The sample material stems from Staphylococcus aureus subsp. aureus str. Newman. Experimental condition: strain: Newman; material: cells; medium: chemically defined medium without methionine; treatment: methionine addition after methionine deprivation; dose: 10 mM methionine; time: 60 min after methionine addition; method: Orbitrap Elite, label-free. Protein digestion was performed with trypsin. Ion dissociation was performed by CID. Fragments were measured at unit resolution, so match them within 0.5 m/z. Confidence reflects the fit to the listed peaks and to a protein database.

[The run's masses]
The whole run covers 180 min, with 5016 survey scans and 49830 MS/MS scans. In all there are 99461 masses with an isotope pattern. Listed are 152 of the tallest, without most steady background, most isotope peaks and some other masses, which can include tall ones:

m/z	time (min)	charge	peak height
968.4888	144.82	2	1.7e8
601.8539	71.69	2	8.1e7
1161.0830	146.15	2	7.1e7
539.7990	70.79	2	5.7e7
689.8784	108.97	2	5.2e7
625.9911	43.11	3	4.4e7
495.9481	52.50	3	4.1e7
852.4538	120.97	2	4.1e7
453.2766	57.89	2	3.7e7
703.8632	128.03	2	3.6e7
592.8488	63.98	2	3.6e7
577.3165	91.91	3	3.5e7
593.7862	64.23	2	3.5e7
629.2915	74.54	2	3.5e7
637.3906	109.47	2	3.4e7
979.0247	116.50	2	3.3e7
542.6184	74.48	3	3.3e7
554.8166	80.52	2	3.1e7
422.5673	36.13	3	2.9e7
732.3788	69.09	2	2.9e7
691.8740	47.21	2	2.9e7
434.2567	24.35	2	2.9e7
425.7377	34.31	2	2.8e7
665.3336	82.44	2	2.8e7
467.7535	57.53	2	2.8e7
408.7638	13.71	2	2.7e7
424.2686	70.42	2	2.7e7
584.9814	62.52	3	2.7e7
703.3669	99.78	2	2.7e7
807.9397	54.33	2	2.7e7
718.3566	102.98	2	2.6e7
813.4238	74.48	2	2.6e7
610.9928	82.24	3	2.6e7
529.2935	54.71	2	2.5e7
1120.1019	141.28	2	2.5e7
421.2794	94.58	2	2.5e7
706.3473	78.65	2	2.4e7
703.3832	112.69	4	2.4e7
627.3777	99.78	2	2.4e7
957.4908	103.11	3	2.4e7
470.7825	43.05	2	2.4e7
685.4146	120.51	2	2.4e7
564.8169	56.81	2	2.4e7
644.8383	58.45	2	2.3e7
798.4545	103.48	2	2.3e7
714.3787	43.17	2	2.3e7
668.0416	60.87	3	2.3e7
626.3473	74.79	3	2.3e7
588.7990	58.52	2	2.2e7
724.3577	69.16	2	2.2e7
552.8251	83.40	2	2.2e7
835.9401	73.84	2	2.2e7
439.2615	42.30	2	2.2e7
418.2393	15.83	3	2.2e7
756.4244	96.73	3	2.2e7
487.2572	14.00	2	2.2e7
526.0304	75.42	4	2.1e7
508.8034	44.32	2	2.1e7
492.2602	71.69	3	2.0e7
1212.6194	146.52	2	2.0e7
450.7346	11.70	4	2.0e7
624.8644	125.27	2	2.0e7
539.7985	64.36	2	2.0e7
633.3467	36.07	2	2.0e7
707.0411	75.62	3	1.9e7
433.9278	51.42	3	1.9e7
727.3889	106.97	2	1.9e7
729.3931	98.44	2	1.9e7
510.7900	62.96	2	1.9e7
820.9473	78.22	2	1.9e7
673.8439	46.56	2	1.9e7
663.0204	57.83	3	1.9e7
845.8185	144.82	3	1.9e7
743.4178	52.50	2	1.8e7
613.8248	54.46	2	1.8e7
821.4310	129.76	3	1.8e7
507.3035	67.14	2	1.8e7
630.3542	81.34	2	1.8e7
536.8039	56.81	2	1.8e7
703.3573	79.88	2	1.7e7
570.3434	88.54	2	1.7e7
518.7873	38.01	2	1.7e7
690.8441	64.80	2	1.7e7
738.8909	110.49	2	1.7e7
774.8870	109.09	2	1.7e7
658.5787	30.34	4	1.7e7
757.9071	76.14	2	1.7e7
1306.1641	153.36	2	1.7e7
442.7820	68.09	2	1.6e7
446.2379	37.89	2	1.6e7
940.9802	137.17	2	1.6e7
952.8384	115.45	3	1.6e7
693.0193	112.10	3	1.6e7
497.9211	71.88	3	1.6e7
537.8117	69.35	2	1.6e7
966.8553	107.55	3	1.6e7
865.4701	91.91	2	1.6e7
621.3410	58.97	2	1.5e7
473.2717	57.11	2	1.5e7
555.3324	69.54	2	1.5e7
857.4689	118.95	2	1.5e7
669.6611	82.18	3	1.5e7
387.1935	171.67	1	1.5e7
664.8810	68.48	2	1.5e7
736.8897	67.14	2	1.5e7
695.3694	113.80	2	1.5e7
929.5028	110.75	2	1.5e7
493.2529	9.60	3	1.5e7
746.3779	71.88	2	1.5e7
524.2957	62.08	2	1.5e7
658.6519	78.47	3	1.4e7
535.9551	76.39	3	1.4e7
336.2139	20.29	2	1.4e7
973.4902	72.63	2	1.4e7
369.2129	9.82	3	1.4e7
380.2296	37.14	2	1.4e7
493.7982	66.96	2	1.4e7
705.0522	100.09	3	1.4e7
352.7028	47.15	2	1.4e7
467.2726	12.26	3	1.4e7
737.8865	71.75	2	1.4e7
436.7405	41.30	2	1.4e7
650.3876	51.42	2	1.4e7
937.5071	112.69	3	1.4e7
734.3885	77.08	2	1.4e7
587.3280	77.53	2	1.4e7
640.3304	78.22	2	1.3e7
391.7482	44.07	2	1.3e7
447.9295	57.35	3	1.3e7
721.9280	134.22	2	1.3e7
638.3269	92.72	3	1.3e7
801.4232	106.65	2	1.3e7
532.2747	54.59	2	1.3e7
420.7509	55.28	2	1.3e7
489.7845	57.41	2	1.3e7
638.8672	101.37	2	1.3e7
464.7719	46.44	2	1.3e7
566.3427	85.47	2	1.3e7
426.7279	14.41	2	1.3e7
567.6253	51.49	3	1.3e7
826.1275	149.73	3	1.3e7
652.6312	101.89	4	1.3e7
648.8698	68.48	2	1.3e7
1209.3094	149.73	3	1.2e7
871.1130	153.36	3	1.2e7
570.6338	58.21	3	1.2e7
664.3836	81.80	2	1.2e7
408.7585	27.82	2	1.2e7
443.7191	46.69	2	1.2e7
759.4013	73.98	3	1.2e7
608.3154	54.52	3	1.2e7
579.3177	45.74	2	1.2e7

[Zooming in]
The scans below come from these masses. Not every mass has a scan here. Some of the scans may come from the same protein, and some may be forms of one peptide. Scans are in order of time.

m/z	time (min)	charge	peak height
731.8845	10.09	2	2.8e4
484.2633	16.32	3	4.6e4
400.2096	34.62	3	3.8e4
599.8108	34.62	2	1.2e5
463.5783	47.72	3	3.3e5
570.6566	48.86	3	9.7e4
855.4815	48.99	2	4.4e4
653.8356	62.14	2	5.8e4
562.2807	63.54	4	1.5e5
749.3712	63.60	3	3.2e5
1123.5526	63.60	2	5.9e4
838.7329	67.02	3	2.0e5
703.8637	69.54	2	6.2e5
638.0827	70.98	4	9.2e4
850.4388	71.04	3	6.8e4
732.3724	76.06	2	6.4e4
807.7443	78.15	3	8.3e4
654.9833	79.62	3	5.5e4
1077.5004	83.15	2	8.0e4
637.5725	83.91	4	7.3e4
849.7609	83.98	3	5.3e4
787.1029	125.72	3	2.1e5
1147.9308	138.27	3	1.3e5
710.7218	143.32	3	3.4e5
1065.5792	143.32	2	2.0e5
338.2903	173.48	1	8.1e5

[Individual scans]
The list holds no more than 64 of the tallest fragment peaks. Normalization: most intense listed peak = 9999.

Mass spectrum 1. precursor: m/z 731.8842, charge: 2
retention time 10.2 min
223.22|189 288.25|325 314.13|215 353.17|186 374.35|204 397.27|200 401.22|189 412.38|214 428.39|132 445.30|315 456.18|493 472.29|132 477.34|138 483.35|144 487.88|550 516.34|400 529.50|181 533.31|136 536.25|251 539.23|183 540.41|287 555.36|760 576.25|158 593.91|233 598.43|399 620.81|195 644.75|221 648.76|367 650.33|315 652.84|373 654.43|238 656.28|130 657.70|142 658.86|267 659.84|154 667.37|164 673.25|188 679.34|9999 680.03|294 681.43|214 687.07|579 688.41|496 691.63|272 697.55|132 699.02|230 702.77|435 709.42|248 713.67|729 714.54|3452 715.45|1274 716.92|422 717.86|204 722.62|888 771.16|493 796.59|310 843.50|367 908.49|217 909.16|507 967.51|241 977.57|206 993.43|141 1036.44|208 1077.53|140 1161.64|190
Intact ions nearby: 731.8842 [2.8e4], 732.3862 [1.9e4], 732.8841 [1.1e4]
Matches: none found

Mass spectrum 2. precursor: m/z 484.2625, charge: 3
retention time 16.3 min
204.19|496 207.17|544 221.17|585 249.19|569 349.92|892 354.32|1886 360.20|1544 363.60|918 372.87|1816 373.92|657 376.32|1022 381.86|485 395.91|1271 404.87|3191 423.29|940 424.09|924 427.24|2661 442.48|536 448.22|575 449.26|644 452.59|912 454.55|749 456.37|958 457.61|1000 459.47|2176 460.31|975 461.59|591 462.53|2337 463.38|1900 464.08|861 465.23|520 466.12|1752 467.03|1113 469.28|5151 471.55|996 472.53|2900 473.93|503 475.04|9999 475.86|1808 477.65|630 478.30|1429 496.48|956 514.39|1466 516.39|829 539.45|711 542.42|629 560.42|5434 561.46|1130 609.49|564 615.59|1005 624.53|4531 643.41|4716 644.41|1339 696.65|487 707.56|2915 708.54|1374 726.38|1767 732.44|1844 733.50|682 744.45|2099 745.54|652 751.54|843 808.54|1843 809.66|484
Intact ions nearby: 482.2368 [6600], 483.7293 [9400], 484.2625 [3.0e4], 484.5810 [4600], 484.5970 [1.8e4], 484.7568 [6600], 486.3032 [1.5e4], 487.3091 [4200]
Matches: no reliable match

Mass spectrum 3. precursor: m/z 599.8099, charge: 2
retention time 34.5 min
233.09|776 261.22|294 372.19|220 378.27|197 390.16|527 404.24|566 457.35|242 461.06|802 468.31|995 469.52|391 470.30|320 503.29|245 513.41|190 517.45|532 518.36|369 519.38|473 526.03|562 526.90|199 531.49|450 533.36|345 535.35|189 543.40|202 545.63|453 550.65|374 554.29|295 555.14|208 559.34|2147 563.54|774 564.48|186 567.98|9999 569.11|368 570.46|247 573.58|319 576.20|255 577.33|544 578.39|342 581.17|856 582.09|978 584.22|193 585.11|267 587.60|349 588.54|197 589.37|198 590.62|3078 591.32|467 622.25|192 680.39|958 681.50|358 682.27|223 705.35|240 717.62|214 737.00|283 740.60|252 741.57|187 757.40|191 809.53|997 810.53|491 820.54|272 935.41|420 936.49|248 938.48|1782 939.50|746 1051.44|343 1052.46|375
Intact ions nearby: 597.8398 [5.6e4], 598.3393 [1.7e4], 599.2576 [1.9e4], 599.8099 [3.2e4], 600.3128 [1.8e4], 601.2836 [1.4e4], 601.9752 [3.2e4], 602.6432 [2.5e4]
Matches:
#1 M[Oxidation]IEEYITKR (high, 99%)
From: Probable GTP-binding protein EngB (engB, A6QHK7)
Interpreted peaks:
590.62 → precursor-H2O++
938.48 → y7
809.53 → y6
680.39 → y5
233.09 → a2
939.50 → y7 M+1
404.24 → y3
390.16 → b3
810.53 → y6 M+1
681.50 → y5 M+1
261.22 → b2
682.27 → b5
372.19 → b3-H2O

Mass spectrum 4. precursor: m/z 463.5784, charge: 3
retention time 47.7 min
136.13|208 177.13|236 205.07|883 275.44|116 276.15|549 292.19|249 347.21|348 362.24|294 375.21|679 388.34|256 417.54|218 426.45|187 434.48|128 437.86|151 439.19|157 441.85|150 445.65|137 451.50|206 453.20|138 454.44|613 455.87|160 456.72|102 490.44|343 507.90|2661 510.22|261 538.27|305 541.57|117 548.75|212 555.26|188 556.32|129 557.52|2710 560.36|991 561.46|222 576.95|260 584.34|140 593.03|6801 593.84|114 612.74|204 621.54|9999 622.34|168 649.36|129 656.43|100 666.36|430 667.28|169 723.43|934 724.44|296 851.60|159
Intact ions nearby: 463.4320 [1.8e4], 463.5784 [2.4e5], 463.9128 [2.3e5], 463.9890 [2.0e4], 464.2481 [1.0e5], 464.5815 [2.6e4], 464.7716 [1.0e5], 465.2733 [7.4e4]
Matches: no peptide assigned

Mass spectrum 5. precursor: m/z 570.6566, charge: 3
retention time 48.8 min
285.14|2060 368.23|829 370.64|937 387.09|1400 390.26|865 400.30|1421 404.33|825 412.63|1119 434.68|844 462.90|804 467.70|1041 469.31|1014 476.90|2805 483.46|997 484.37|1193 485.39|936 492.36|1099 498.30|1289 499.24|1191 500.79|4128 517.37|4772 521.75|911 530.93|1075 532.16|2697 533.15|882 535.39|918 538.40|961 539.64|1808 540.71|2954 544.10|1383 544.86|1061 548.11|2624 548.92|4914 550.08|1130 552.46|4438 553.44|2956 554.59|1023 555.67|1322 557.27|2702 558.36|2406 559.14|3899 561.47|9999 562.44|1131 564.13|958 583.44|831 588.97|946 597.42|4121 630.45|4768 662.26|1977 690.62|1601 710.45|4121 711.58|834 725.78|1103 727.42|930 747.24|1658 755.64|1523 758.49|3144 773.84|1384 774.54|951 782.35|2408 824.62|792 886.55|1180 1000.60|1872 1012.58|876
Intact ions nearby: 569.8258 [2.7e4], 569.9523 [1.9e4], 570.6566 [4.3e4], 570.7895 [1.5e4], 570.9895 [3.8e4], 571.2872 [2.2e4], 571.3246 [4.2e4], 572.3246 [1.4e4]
Matches:
#1 SGKNPIINQQIEQLK (high, 99%)
From: YhaN AAA domain-containing protein (NWMN_1735, A0A0H3K8Z9)
Interpreted peaks:
517.37 → y4
630.45 → y5
500.79 → y8++
597.42 → b6 or b11++
710.45 → b7
758.49 → y6
476.90 → b9++
557.27 → y9++
1000.60 → y8
484.37 → b5
886.55 → y7
711.58 → b7 M+1
824.62 → b8

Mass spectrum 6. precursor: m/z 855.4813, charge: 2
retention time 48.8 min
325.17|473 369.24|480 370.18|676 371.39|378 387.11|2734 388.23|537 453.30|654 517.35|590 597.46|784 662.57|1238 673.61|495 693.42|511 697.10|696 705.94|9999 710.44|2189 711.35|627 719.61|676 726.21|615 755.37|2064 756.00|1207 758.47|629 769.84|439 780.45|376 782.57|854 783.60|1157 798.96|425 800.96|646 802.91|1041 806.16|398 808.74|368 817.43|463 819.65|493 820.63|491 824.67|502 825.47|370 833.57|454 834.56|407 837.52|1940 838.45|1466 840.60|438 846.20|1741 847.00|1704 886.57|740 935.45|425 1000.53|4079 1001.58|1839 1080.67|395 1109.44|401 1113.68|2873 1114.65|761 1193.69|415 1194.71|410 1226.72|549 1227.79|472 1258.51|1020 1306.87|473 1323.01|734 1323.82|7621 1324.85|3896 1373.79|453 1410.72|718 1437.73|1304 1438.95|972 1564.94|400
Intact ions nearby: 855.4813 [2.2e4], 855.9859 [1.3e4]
Same neutral mass as scan 5, at another charge and at about the same time. Recurring here: scan 5's b7, b8, y4, y6, y7 and y8.
Matches:
#1 SGKNPIINQQIEQLK (high, 99%)
From: YhaN AAA domain-containing protein (NWMN_1735, A0A0H3K8Z9)
Interpreted peaks:
1323.82 → y11
1000.53 → y8
1324.85 → y11 M+1
1113.68 → y9
387.11 → b4
710.44 → b7
1001.58 → y8 M+1
846.20 → precursor-H2O++
1437.73 → y12
662.57 → y11++
783.60 → y13++
802.91 → y14-H2O++
782.57 → b14++
597.46 → b6
1114.65 → y9 M+1
886.57 → y7
370.18 → b4-NH3
719.61 → y12++
758.47 → y6
711.35 → b7 M+1
517.35 → y4
1226.72 → y10
693.42 → b7-NH3
824.67 → b8
369.24 → b4-H2O
1306.87 → y11-NH3
1227.79 → y10 M+1
935.45 → b9-NH3
1193.69 → b11
1080.67 → b10

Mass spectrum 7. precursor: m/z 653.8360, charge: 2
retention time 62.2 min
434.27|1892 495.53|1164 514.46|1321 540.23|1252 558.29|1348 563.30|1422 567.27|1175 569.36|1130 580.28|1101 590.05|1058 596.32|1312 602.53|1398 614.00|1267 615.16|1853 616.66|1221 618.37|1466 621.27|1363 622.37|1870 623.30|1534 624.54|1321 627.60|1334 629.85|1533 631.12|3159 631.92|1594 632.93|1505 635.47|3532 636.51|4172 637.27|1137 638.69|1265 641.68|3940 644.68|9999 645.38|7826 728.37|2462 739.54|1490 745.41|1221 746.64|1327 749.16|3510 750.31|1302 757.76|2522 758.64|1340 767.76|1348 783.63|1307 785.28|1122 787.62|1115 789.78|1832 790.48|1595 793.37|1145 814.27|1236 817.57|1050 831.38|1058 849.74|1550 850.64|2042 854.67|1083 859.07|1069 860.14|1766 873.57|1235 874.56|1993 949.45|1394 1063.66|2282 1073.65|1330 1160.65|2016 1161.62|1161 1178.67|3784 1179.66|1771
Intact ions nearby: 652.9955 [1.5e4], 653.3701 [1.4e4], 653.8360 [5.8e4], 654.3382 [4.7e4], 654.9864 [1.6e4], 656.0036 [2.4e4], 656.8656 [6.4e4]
Matches:
#1 KDNSLWESLSK (high, 99%)
From: Phosphatidylglycerol lysyltransferase (mprF, Q9AIV3)
Interpreted peaks:
644.68 → precursor-H2O++
1178.67 → y10
1063.66 → y9
1160.65 → b10
434.27 → y4
1179.66 → y10 M+1
563.30 → y5
949.45 → y8
558.29 → b5
1073.65 → b9
873.57 → b7
590.05 → y10++

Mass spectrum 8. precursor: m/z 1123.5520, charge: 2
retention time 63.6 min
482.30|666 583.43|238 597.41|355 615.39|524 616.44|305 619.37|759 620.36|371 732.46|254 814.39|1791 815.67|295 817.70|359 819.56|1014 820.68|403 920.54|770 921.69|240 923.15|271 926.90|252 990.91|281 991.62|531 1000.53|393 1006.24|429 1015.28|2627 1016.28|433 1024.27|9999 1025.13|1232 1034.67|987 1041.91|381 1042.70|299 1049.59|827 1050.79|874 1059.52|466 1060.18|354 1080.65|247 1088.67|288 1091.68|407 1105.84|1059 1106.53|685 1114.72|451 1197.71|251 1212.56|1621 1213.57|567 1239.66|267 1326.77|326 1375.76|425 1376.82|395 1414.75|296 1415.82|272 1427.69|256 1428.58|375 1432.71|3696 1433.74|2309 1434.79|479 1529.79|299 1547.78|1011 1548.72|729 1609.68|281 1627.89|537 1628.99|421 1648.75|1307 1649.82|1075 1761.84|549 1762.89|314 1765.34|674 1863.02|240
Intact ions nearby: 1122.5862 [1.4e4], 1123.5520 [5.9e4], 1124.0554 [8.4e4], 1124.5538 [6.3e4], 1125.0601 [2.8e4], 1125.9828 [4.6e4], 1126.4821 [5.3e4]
Matches:
#1 AKPSTLTDGYYETSIHSFTK (high, 99%)
From: Xanthine phosphoribosyltransferase (xpt, A6QE68)
Interpreted peaks:
1024.27 → y18++
1432.71 → y12
1015.28 → y18-H2O++
1433.74 → y12 M+1
814.39 → b8
1212.56 → y10
1648.75 → y14
1649.82 → y14 M+1
819.56 → y7
1547.78 → y13
1034.67 → b10
1050.79 → b19++
1049.59 → y9
920.54 → y8
619.37 → y5
1548.72 → y13 M+1
482.30 → y4
1213.57 → y10 M+1
1761.84 → y15
1627.89 → b15
1114.72 → precursor-H2O++
1375.76 → y11
1628.99 → b15 M+1
820.68 → y7 M+1
1376.82 → y11 M+1
620.36 → y5 M+1
1326.77 → b12
1762.89 → y15 M+1
1529.79 → y13-H2O
1414.75 → y12-H2O
1415.82 → y12-H2O M+1
1427.69 → b13
732.46 → y6
1197.71 → b11
921.69 → y8 M+1
1863.02 → y16

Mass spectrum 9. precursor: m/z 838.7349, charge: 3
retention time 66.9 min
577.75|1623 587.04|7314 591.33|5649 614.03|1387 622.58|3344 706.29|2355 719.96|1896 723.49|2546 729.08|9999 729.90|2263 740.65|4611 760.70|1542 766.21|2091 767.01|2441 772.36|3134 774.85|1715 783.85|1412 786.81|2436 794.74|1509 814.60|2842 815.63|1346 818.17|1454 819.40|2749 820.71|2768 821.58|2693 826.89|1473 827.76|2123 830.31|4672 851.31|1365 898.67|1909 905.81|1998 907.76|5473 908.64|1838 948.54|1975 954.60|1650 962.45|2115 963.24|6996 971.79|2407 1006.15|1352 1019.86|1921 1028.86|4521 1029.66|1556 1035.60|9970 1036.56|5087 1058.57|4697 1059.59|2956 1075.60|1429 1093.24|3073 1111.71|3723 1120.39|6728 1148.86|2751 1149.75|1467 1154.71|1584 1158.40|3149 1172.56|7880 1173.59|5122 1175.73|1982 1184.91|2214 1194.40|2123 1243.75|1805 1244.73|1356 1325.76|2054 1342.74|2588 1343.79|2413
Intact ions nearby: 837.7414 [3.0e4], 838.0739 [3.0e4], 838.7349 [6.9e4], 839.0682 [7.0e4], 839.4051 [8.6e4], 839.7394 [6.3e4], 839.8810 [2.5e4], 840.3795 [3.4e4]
Matches:
#1 SLEENKIEDNAVHSELDSVEEK (high, 99%)
From: YhaN AAA domain-containing protein (NWMN_1735, A0A0H3K8Z9)
Interpreted peaks:
729.08 → y13++
1035.60 → y9
1172.56 → y10 or b10
587.04 → b10++ or y10++
1120.39 → b20++
591.33 → y5
907.76 → y16++
1036.56 → y9 M+1
1058.57 → b9
740.65 → b13++
1028.86 → y18++
622.58 → b11++
772.36 → y20+++
1093.24 → y19++
1059.59 → b9 M+1
814.60 → b7
819.40 → y7
1342.74 → y12 or b12
971.79 → y17++
706.29 → y6
1184.91 → b21++
962.45 → b17++ or y17-H2O++
1175.73 → b21-H2O++
948.54 → y8
1243.75 → b11
774.85 → b14-H2O++
783.85 → b14++
1244.73 → b11 M+1
1006.15 → b18++
815.63 → b7 M+1

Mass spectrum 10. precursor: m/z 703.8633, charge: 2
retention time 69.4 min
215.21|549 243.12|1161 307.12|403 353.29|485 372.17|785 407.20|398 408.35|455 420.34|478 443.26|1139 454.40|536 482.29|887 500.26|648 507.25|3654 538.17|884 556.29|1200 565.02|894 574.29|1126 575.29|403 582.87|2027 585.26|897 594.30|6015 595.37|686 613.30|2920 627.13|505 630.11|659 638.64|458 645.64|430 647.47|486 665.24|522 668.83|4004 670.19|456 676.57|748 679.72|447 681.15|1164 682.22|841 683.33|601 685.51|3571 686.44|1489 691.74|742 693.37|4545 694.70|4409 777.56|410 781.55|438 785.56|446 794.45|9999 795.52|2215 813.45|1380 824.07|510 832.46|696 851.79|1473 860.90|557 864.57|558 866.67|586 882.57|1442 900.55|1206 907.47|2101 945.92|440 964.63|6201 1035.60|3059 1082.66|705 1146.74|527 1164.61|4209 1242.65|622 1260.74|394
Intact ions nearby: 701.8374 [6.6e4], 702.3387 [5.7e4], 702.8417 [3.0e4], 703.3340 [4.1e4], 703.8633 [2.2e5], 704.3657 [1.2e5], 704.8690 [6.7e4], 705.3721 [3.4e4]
Matches:
#1 LEEAGLTVSSLC[Carbamidomethyl]K (high, 99%)
From: Xanthine phosphoribosyltransferase (xpt, A6QE68)
Interpreted peaks:
794.45 → y7
964.63 → y9
594.30 → y5
693.37 → y6
694.70 → precursor-H2O++
1164.61 → y11
507.25 → y4
1035.60 → y10
613.30 → b6
795.52 → y7 M+1
907.47 → y8
582.87 → y11++
882.57 → b9-H2O
813.45 → b8
900.55 → b9
243.12 → b2
443.26 → b4
482.29 → b5-H2O
372.17 → b3
1082.66 → b11-H2O
500.26 → b5
1242.65 → b12-H2O
215.21 → a2
454.40 → y8++
1146.74 → y11-H2O
647.47 → y12++
420.34 → y3
307.12 → y2
1260.74 → b12

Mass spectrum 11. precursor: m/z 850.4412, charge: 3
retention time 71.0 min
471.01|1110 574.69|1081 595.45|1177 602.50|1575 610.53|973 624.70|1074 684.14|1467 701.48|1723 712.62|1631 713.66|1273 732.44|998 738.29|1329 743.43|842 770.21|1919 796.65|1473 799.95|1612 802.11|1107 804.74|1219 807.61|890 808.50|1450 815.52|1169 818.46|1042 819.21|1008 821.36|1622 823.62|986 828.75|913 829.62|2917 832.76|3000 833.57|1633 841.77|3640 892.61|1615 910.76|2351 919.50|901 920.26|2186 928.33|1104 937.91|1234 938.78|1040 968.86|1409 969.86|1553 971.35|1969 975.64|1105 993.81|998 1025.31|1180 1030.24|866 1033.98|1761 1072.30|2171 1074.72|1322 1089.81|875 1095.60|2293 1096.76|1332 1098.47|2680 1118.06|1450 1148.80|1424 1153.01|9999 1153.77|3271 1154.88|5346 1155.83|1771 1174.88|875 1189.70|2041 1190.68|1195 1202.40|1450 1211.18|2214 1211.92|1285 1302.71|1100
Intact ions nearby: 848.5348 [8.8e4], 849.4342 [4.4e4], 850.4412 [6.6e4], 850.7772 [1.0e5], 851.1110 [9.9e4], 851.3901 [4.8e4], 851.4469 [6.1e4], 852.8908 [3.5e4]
Matches:
#1 KLIEEVHPSDVIDDDNKLQDVK (high, 99%)
From: DUF1027 domain-containing protein (NWMN_0797, A0A0H3K7Q7)
Interpreted peaks:
1153.01 → b20++
1154.88 → y20++
1098.47 → y19++
910.76 → b16++ or y16-H2O++
1211.18 → y21++
1189.70 → y10
701.48 → y12++
712.62 → b6 or y6-H2O
602.50 → y5
1202.40 → b21++ or y21-H2O++
1148.80 → b10
1074.72 → y9
1190.68 → y10 M+1
595.45 → b5-H2O or y10++
1302.71 → y11
624.70 → b11++
919.50 → y16++

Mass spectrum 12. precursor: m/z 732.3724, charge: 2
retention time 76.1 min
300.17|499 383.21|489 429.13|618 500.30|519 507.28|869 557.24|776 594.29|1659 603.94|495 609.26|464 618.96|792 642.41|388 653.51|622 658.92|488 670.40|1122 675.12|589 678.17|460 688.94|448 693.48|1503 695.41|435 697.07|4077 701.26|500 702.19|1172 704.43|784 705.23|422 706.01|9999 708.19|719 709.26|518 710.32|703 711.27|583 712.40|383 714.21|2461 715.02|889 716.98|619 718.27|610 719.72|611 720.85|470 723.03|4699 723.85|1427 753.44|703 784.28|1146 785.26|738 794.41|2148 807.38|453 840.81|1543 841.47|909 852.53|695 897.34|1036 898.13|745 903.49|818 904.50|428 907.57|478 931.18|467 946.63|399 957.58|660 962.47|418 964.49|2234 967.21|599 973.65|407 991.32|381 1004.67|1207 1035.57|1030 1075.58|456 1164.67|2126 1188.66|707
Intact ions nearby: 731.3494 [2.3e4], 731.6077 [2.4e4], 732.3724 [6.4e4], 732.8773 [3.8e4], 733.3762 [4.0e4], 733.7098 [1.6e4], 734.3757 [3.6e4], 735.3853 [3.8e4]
Compared with scan 10, the neutral mass is about 57.02 Da heavier. The peaks in common include scan 10's y4, y5, y6, y7, y8, y9, y10 and y11. Moved by the same mass: that scan's b2 to 300.17, b3 to 429.13, b4 to 500.30, b5 to 557.24, b6 to 670.40.
Matches:
#1 [Carbamidomethyl]-LEEAGLTVSSLC[Carbamidomethyl]K (medium, 65%)
#2 LE[Carbamidomethyl]EAGLTVSSLC[Carbamidomethyl]K (very low, 10%)
From: Xanthine phosphoribosyltransferase (xpt, A6QE68), if the peptide is right
Interpreted peaks (first sequence):
723.03 → precursor-H2O++
964.49 → y9
794.41 → y7
1164.67 → y11
594.29 → y5
693.48 → y6
670.40 → b6
1035.57 → y10
507.28 → y4
557.24 → b5
753.44 → b7-H2O
852.53 → b8-H2O
957.58 → b9
429.13 → b3
500.30 → b4
300.17 → b2
907.57 → y8
642.41 → a6

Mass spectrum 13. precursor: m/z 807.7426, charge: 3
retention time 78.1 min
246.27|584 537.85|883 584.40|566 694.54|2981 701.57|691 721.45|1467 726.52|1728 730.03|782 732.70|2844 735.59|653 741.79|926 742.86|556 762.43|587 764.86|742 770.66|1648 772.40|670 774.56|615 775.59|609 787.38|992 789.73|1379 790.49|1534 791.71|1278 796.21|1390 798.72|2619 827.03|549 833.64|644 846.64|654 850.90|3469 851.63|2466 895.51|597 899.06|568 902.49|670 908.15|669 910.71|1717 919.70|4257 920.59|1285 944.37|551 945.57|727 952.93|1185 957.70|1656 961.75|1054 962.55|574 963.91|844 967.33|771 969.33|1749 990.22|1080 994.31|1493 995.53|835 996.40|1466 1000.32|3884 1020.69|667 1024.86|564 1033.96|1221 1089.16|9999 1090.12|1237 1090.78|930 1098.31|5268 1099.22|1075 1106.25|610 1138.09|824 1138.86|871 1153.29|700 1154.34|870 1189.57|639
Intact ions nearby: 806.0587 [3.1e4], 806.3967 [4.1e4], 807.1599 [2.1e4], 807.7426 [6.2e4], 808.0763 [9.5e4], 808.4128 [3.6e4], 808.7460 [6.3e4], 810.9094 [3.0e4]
Compared with scan 11, this peptide measures about 128.10 Da lighter. The peaks in common include that scan's y10, y12++, y16++ and y19++. Moved by the same mass: scan 11's b10 to 1020.69 (b9 here).
Matches:
#1 LIEEVHPSDVIDDDNKLQDVK (high, 99%)
From: DUF1027 domain-containing protein (NWMN_0797, A0A0H3K7Q7)
Interpreted peaks:
1098.31 → y19++
919.70 → y16++
850.90 → y15++
732.70 → y19+++
969.33 → y17++
910.71 → b16++ or y16-H2O++
790.49 → a7
721.45 → b6
789.73 → b14++
1033.96 → y18++
537.85 → y9++
1138.09 → b20++
967.33 → b17++
701.57 → y12++
1020.69 → b9
846.64 → b15++
1189.57 → y10
246.27 → y2

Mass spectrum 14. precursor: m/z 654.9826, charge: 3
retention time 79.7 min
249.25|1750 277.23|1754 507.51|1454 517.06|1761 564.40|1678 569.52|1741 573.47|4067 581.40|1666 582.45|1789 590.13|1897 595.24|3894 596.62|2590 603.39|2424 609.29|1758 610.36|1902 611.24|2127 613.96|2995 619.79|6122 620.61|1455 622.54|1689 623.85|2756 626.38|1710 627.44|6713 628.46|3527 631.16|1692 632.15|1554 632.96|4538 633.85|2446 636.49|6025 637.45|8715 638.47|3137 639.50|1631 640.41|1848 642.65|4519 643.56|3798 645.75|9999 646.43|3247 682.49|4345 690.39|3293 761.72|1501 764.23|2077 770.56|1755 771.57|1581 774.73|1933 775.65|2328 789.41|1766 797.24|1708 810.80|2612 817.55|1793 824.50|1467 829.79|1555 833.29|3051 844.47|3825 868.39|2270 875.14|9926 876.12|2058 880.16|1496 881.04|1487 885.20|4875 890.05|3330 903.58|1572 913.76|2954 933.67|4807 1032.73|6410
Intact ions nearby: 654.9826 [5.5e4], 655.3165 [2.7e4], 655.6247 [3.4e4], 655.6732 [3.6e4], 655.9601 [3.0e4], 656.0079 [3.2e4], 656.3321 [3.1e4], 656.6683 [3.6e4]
Matches: not identified

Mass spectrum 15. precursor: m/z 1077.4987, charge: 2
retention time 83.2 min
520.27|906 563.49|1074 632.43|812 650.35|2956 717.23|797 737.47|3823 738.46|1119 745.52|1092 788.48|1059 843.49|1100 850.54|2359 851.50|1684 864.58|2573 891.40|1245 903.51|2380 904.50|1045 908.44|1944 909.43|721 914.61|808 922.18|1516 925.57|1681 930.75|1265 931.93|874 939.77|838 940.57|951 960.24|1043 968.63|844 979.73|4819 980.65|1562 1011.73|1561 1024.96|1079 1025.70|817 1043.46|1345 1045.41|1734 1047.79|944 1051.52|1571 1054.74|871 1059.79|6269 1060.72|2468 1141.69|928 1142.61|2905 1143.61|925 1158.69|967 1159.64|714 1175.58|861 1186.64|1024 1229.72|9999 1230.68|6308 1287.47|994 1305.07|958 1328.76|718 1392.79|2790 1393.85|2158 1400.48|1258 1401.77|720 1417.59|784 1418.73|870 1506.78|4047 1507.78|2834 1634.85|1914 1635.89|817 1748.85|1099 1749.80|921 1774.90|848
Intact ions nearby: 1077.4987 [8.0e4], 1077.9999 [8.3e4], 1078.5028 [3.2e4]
Matches:
#1 YLENQNYSYELSSSLSEK (high, 99%)
From: YhaN AAA domain-containing protein (NWMN_1735, A0A0H3K8Z9)
Interpreted peaks:
1229.72 → y11
1230.68 → y11 M+1
979.73 → y9
1506.78 → y13
737.47 → y7
650.35 → y6
1142.61 → y10
1507.78 → y13 M+1
1392.79 → y12
850.54 → y8
1393.85 → y12 M+1
908.44 → b7-NH3
1634.85 → y14
925.57 → b7
980.65 → y9 M+1
738.46 → y7 M+1
1748.85 → y15
563.49 → y5
1143.61 → y10 M+1
1749.80 → y15 M+1
520.27 → b4
1418.73 → b11 M+1
1175.58 → b9
1774.90 → b15-NH3
939.77 → y16++
1635.89 → y14 M+1
632.43 → y6-H2O
1417.59 → b11
909.43 → b7-NH3 M+1

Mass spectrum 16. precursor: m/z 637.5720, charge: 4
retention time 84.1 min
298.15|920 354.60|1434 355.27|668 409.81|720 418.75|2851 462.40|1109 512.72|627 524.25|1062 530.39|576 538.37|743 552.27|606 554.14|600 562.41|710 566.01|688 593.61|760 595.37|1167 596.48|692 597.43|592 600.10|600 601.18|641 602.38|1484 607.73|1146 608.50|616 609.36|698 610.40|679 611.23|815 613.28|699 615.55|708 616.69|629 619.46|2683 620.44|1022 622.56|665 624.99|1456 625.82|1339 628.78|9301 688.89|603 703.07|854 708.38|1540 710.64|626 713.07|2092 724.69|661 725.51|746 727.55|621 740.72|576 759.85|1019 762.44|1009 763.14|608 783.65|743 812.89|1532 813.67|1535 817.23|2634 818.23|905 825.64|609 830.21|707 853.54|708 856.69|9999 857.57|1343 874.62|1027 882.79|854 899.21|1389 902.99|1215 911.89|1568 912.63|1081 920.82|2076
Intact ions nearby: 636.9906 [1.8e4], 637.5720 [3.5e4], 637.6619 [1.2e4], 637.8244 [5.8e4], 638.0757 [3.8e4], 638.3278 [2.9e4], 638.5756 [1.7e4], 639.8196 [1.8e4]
Matches:
#1 GRHDELQSTVENVKDELYLSSK (fairly high, 90%)
From: YhaN AAA domain-containing protein (NWMN_1735, A0A0H3K8Z9)
Interpreted peaks:
856.69 → y15++
418.75 → b7++
713.07 → y12++
920.82 → y16++
708.38 → b6
812.89 → y14++
354.60 → b6++
595.37 → b5
462.40 → b8++
762.44 → y13++
298.15 → b5++

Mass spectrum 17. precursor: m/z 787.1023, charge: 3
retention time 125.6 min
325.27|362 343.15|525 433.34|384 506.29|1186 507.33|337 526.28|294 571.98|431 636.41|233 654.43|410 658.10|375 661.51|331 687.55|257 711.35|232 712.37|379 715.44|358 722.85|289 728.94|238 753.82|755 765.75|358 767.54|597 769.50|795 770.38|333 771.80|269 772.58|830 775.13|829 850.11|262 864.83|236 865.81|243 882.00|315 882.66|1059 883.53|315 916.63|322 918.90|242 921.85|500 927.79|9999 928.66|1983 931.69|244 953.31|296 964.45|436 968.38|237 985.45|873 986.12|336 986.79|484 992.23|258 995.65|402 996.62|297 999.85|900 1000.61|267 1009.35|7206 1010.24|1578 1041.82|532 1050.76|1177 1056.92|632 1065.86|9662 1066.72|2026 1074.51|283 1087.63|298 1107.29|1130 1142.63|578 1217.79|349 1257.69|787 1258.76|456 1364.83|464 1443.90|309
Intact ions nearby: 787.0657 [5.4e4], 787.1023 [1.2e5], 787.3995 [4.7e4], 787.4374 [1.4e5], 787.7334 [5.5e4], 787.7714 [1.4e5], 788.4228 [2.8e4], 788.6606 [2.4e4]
Matches:
#1 TKLYPSLLSVDFLDLQHELK (high, 99%)
From: Ribulose-phosphate 3-epimerase (rpe, A0A0H3K7Q8)
Interpreted peaks:
927.79 → y16++
1065.86 → y18++
1009.35 → y17++
506.29 → b4
1050.76 → b18++
1107.29 → b19++
882.66 → y7
1257.69 → y10
767.54 → y6
1142.63 → y9
343.15 → b3
1364.83 → b12
1258.76 → y10 M+1
654.43 → y5
995.65 → y8
325.27 → b3-H2O
1217.79 → b11
507.33 → b4 M+1
986.12 → b17++
916.63 → b8
883.53 → y7 M+1
1443.90 → y12
996.62 → y8 M+1
526.28 → y4
636.41 → y5-H2O

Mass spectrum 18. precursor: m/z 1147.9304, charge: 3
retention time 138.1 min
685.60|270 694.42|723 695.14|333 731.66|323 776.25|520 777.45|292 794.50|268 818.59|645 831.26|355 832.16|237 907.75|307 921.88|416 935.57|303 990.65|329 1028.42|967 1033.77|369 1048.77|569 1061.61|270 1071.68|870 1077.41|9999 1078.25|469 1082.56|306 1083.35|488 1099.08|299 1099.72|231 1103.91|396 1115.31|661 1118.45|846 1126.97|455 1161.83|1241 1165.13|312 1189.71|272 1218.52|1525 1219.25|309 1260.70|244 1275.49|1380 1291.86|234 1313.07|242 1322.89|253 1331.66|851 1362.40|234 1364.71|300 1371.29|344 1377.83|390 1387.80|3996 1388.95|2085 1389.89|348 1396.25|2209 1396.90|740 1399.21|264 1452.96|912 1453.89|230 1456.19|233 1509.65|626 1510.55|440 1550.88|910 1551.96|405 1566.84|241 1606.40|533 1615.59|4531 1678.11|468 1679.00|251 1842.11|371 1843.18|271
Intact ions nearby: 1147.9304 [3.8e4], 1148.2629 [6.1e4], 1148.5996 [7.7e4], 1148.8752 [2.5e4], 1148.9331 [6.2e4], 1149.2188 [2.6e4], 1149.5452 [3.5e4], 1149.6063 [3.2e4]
Matches:
#1 VNPNNIELIISAVKEEQYPETELSEVALSGR (fairly high, 90%)
From: Probable GTP-binding protein EngB (engB, A6QHK7)
Interpreted peaks:
1387.80 → y13
1388.95 → y13 M+1
1218.52 → y22++
1161.83 → y11 or y21++
1028.42 → b18++
1550.88 → y14
1331.66 → y24++
1118.45 → y20++
818.59 → y8
1509.65 → y27++
1551.96 → y14 M+1
1377.83 → b13
990.65 → b9-NH3
731.66 → y7
1082.56 → y19++
1189.71 → b11-H2O
1313.07 → b23++

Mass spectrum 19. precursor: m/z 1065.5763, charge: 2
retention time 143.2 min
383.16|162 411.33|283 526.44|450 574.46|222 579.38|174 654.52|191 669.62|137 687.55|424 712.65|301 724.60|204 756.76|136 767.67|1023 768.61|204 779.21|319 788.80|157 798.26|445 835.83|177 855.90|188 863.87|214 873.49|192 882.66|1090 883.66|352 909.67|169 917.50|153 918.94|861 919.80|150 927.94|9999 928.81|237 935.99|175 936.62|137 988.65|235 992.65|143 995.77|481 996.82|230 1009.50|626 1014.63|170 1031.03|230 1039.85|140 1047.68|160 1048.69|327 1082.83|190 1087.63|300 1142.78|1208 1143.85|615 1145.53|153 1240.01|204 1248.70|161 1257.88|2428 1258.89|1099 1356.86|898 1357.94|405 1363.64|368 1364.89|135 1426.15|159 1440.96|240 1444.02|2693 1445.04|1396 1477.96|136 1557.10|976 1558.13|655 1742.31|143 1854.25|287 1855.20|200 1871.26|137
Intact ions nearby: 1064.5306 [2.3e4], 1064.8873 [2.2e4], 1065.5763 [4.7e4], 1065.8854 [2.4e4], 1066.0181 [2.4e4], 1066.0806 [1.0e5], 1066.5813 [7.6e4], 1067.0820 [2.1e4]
Relative to scan 17, the neutral mass is about 229.15 Da lighter. The peaks in common include that scan's y6, y7, y8, y9, y10, y12, y16++ and y17++. Moved by the same mass: scan 17's b8 to 687.55 (b6 here), b11 to 988.65 (b9 here).
Matches:
#1 LYPSLLSVDFLDLQHELK (high, 99%)
From: Ribulose-phosphate 3-epimerase (rpe, A0A0H3K7Q8)
Interpreted peaks:
927.94 → y16++
1444.02 → y12
1257.88 → y10
1445.04 → y12 M+1
1142.78 → y9
1258.89 → y10 M+1
882.66 → y7
767.67 → y6
1557.10 → y13
1356.86 → y11
918.94 → y16-H2O++
1558.13 → y13 M+1
1009.50 → y17++
1143.85 → y9 M+1
995.77 → y8
526.44 → y4
687.55 → b6
1357.94 → y11 M+1
883.66 → y7 M+1
779.21 → y13++
988.65 → b9
996.82 → y8 M+1
574.46 → b5
768.61 → y6 M+1
654.52 → y5
669.62 → b6-H2O

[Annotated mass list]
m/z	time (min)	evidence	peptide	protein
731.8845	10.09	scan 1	unknown	-
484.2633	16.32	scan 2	unknown	-
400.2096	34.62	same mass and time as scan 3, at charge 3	M[Oxidation]IEEYITKR	engB
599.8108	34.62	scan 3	M[Oxidation]IEEYITKR	engB
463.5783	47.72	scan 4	unknown	-
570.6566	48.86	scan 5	SGKNPIINQQIEQLK	YhaN AAA domain-containing protein (A0A0H3K8Z9)
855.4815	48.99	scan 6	SGKNPIINQQIEQLK	YhaN AAA domain-containing protein (A0A0H3K8Z9)
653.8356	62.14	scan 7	KDNSLWESLSK	mprF
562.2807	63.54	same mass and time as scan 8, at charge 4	AKPSTLTDGYYETSIHSFTK	xpt
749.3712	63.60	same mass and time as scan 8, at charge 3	AKPSTLTDGYYETSIHSFTK	xpt
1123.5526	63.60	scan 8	AKPSTLTDGYYETSIHSFTK	xpt
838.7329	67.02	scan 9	SLEENKIEDNAVHSELDSVEEK	YhaN AAA domain-containing protein (A0A0H3K8Z9)
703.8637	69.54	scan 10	LEEAGLTVSSLC[Carbamidomethyl]K	xpt
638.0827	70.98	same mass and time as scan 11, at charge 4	KLIEEVHPSDVIDDDNKLQDVK	DUF1027 domain-containing protein (A0A0H3K7Q7)
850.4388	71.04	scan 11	KLIEEVHPSDVIDDDNKLQDVK	DUF1027 domain-containing protein (A0A0H3K7Q7)
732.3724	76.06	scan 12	[Carbamidomethyl]-LEEAGLTVSSLC[Carbamidomethyl]K (uncertain)	xpt, if the peptide is right
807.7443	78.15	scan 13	LIEEVHPSDVIDDDNKLQDVK	DUF1027 domain-containing protein (A0A0H3K7Q7)
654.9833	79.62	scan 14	unknown	-
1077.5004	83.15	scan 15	YLENQNYSYELSSSLSEK	YhaN AAA domain-containing protein (A0A0H3K8Z9)
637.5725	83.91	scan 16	GRHDELQSTVENVKDELYLSSK	YhaN AAA domain-containing protein (A0A0H3K8Z9)
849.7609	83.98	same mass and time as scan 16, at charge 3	GRHDELQSTVENVKDELYLSSK	YhaN AAA domain-containing protein (A0A0H3K8Z9)
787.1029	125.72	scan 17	TKLYPSLLSVDFLDLQHELK	rpe
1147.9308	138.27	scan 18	VNPNNIELIISAVKEEQYPETELSEVALSGR	engB
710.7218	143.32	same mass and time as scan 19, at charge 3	LYPSLLSVDFLDLQHELK	rpe
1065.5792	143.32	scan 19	LYPSLLSVDFLDLQHELK	rpe
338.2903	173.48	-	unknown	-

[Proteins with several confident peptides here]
- Scans 3 and 18: 2 peptides of Probable GTP-binding protein EngB (engB, A6QHK7). These scans cover residues 3-33 and 97-105 of its 196 residues.
- Scans 5, 6, 9, 15 and 16: 4 peptides of YhaN AAA domain-containing protein (NWMN_1735, A0A0H3K8Z9). These scans cover residues 178-192, 393-414, 577-598 and 742-759 of its 978 residues.
- Scans 8 and 10: 2 peptides of Xanthine phosphoribosyltransferase (xpt, A6QE68). These scans cover residues 82-101 and 165-177 of its 192 residues. Scan 12 may belong here too.
- Scans 11 and 13: 2 peptides of DUF1027 domain-containing protein (NWMN_0797, A0A0H3K7Q7). These scans cover residues 99-120 of its 130 residues.
- Scans 17 and 19: 2 peptides of Ribulose-phosphate 3-epimerase (rpe, A0A0H3K7Q8). These scans cover residues 2-21 of its 214 residues.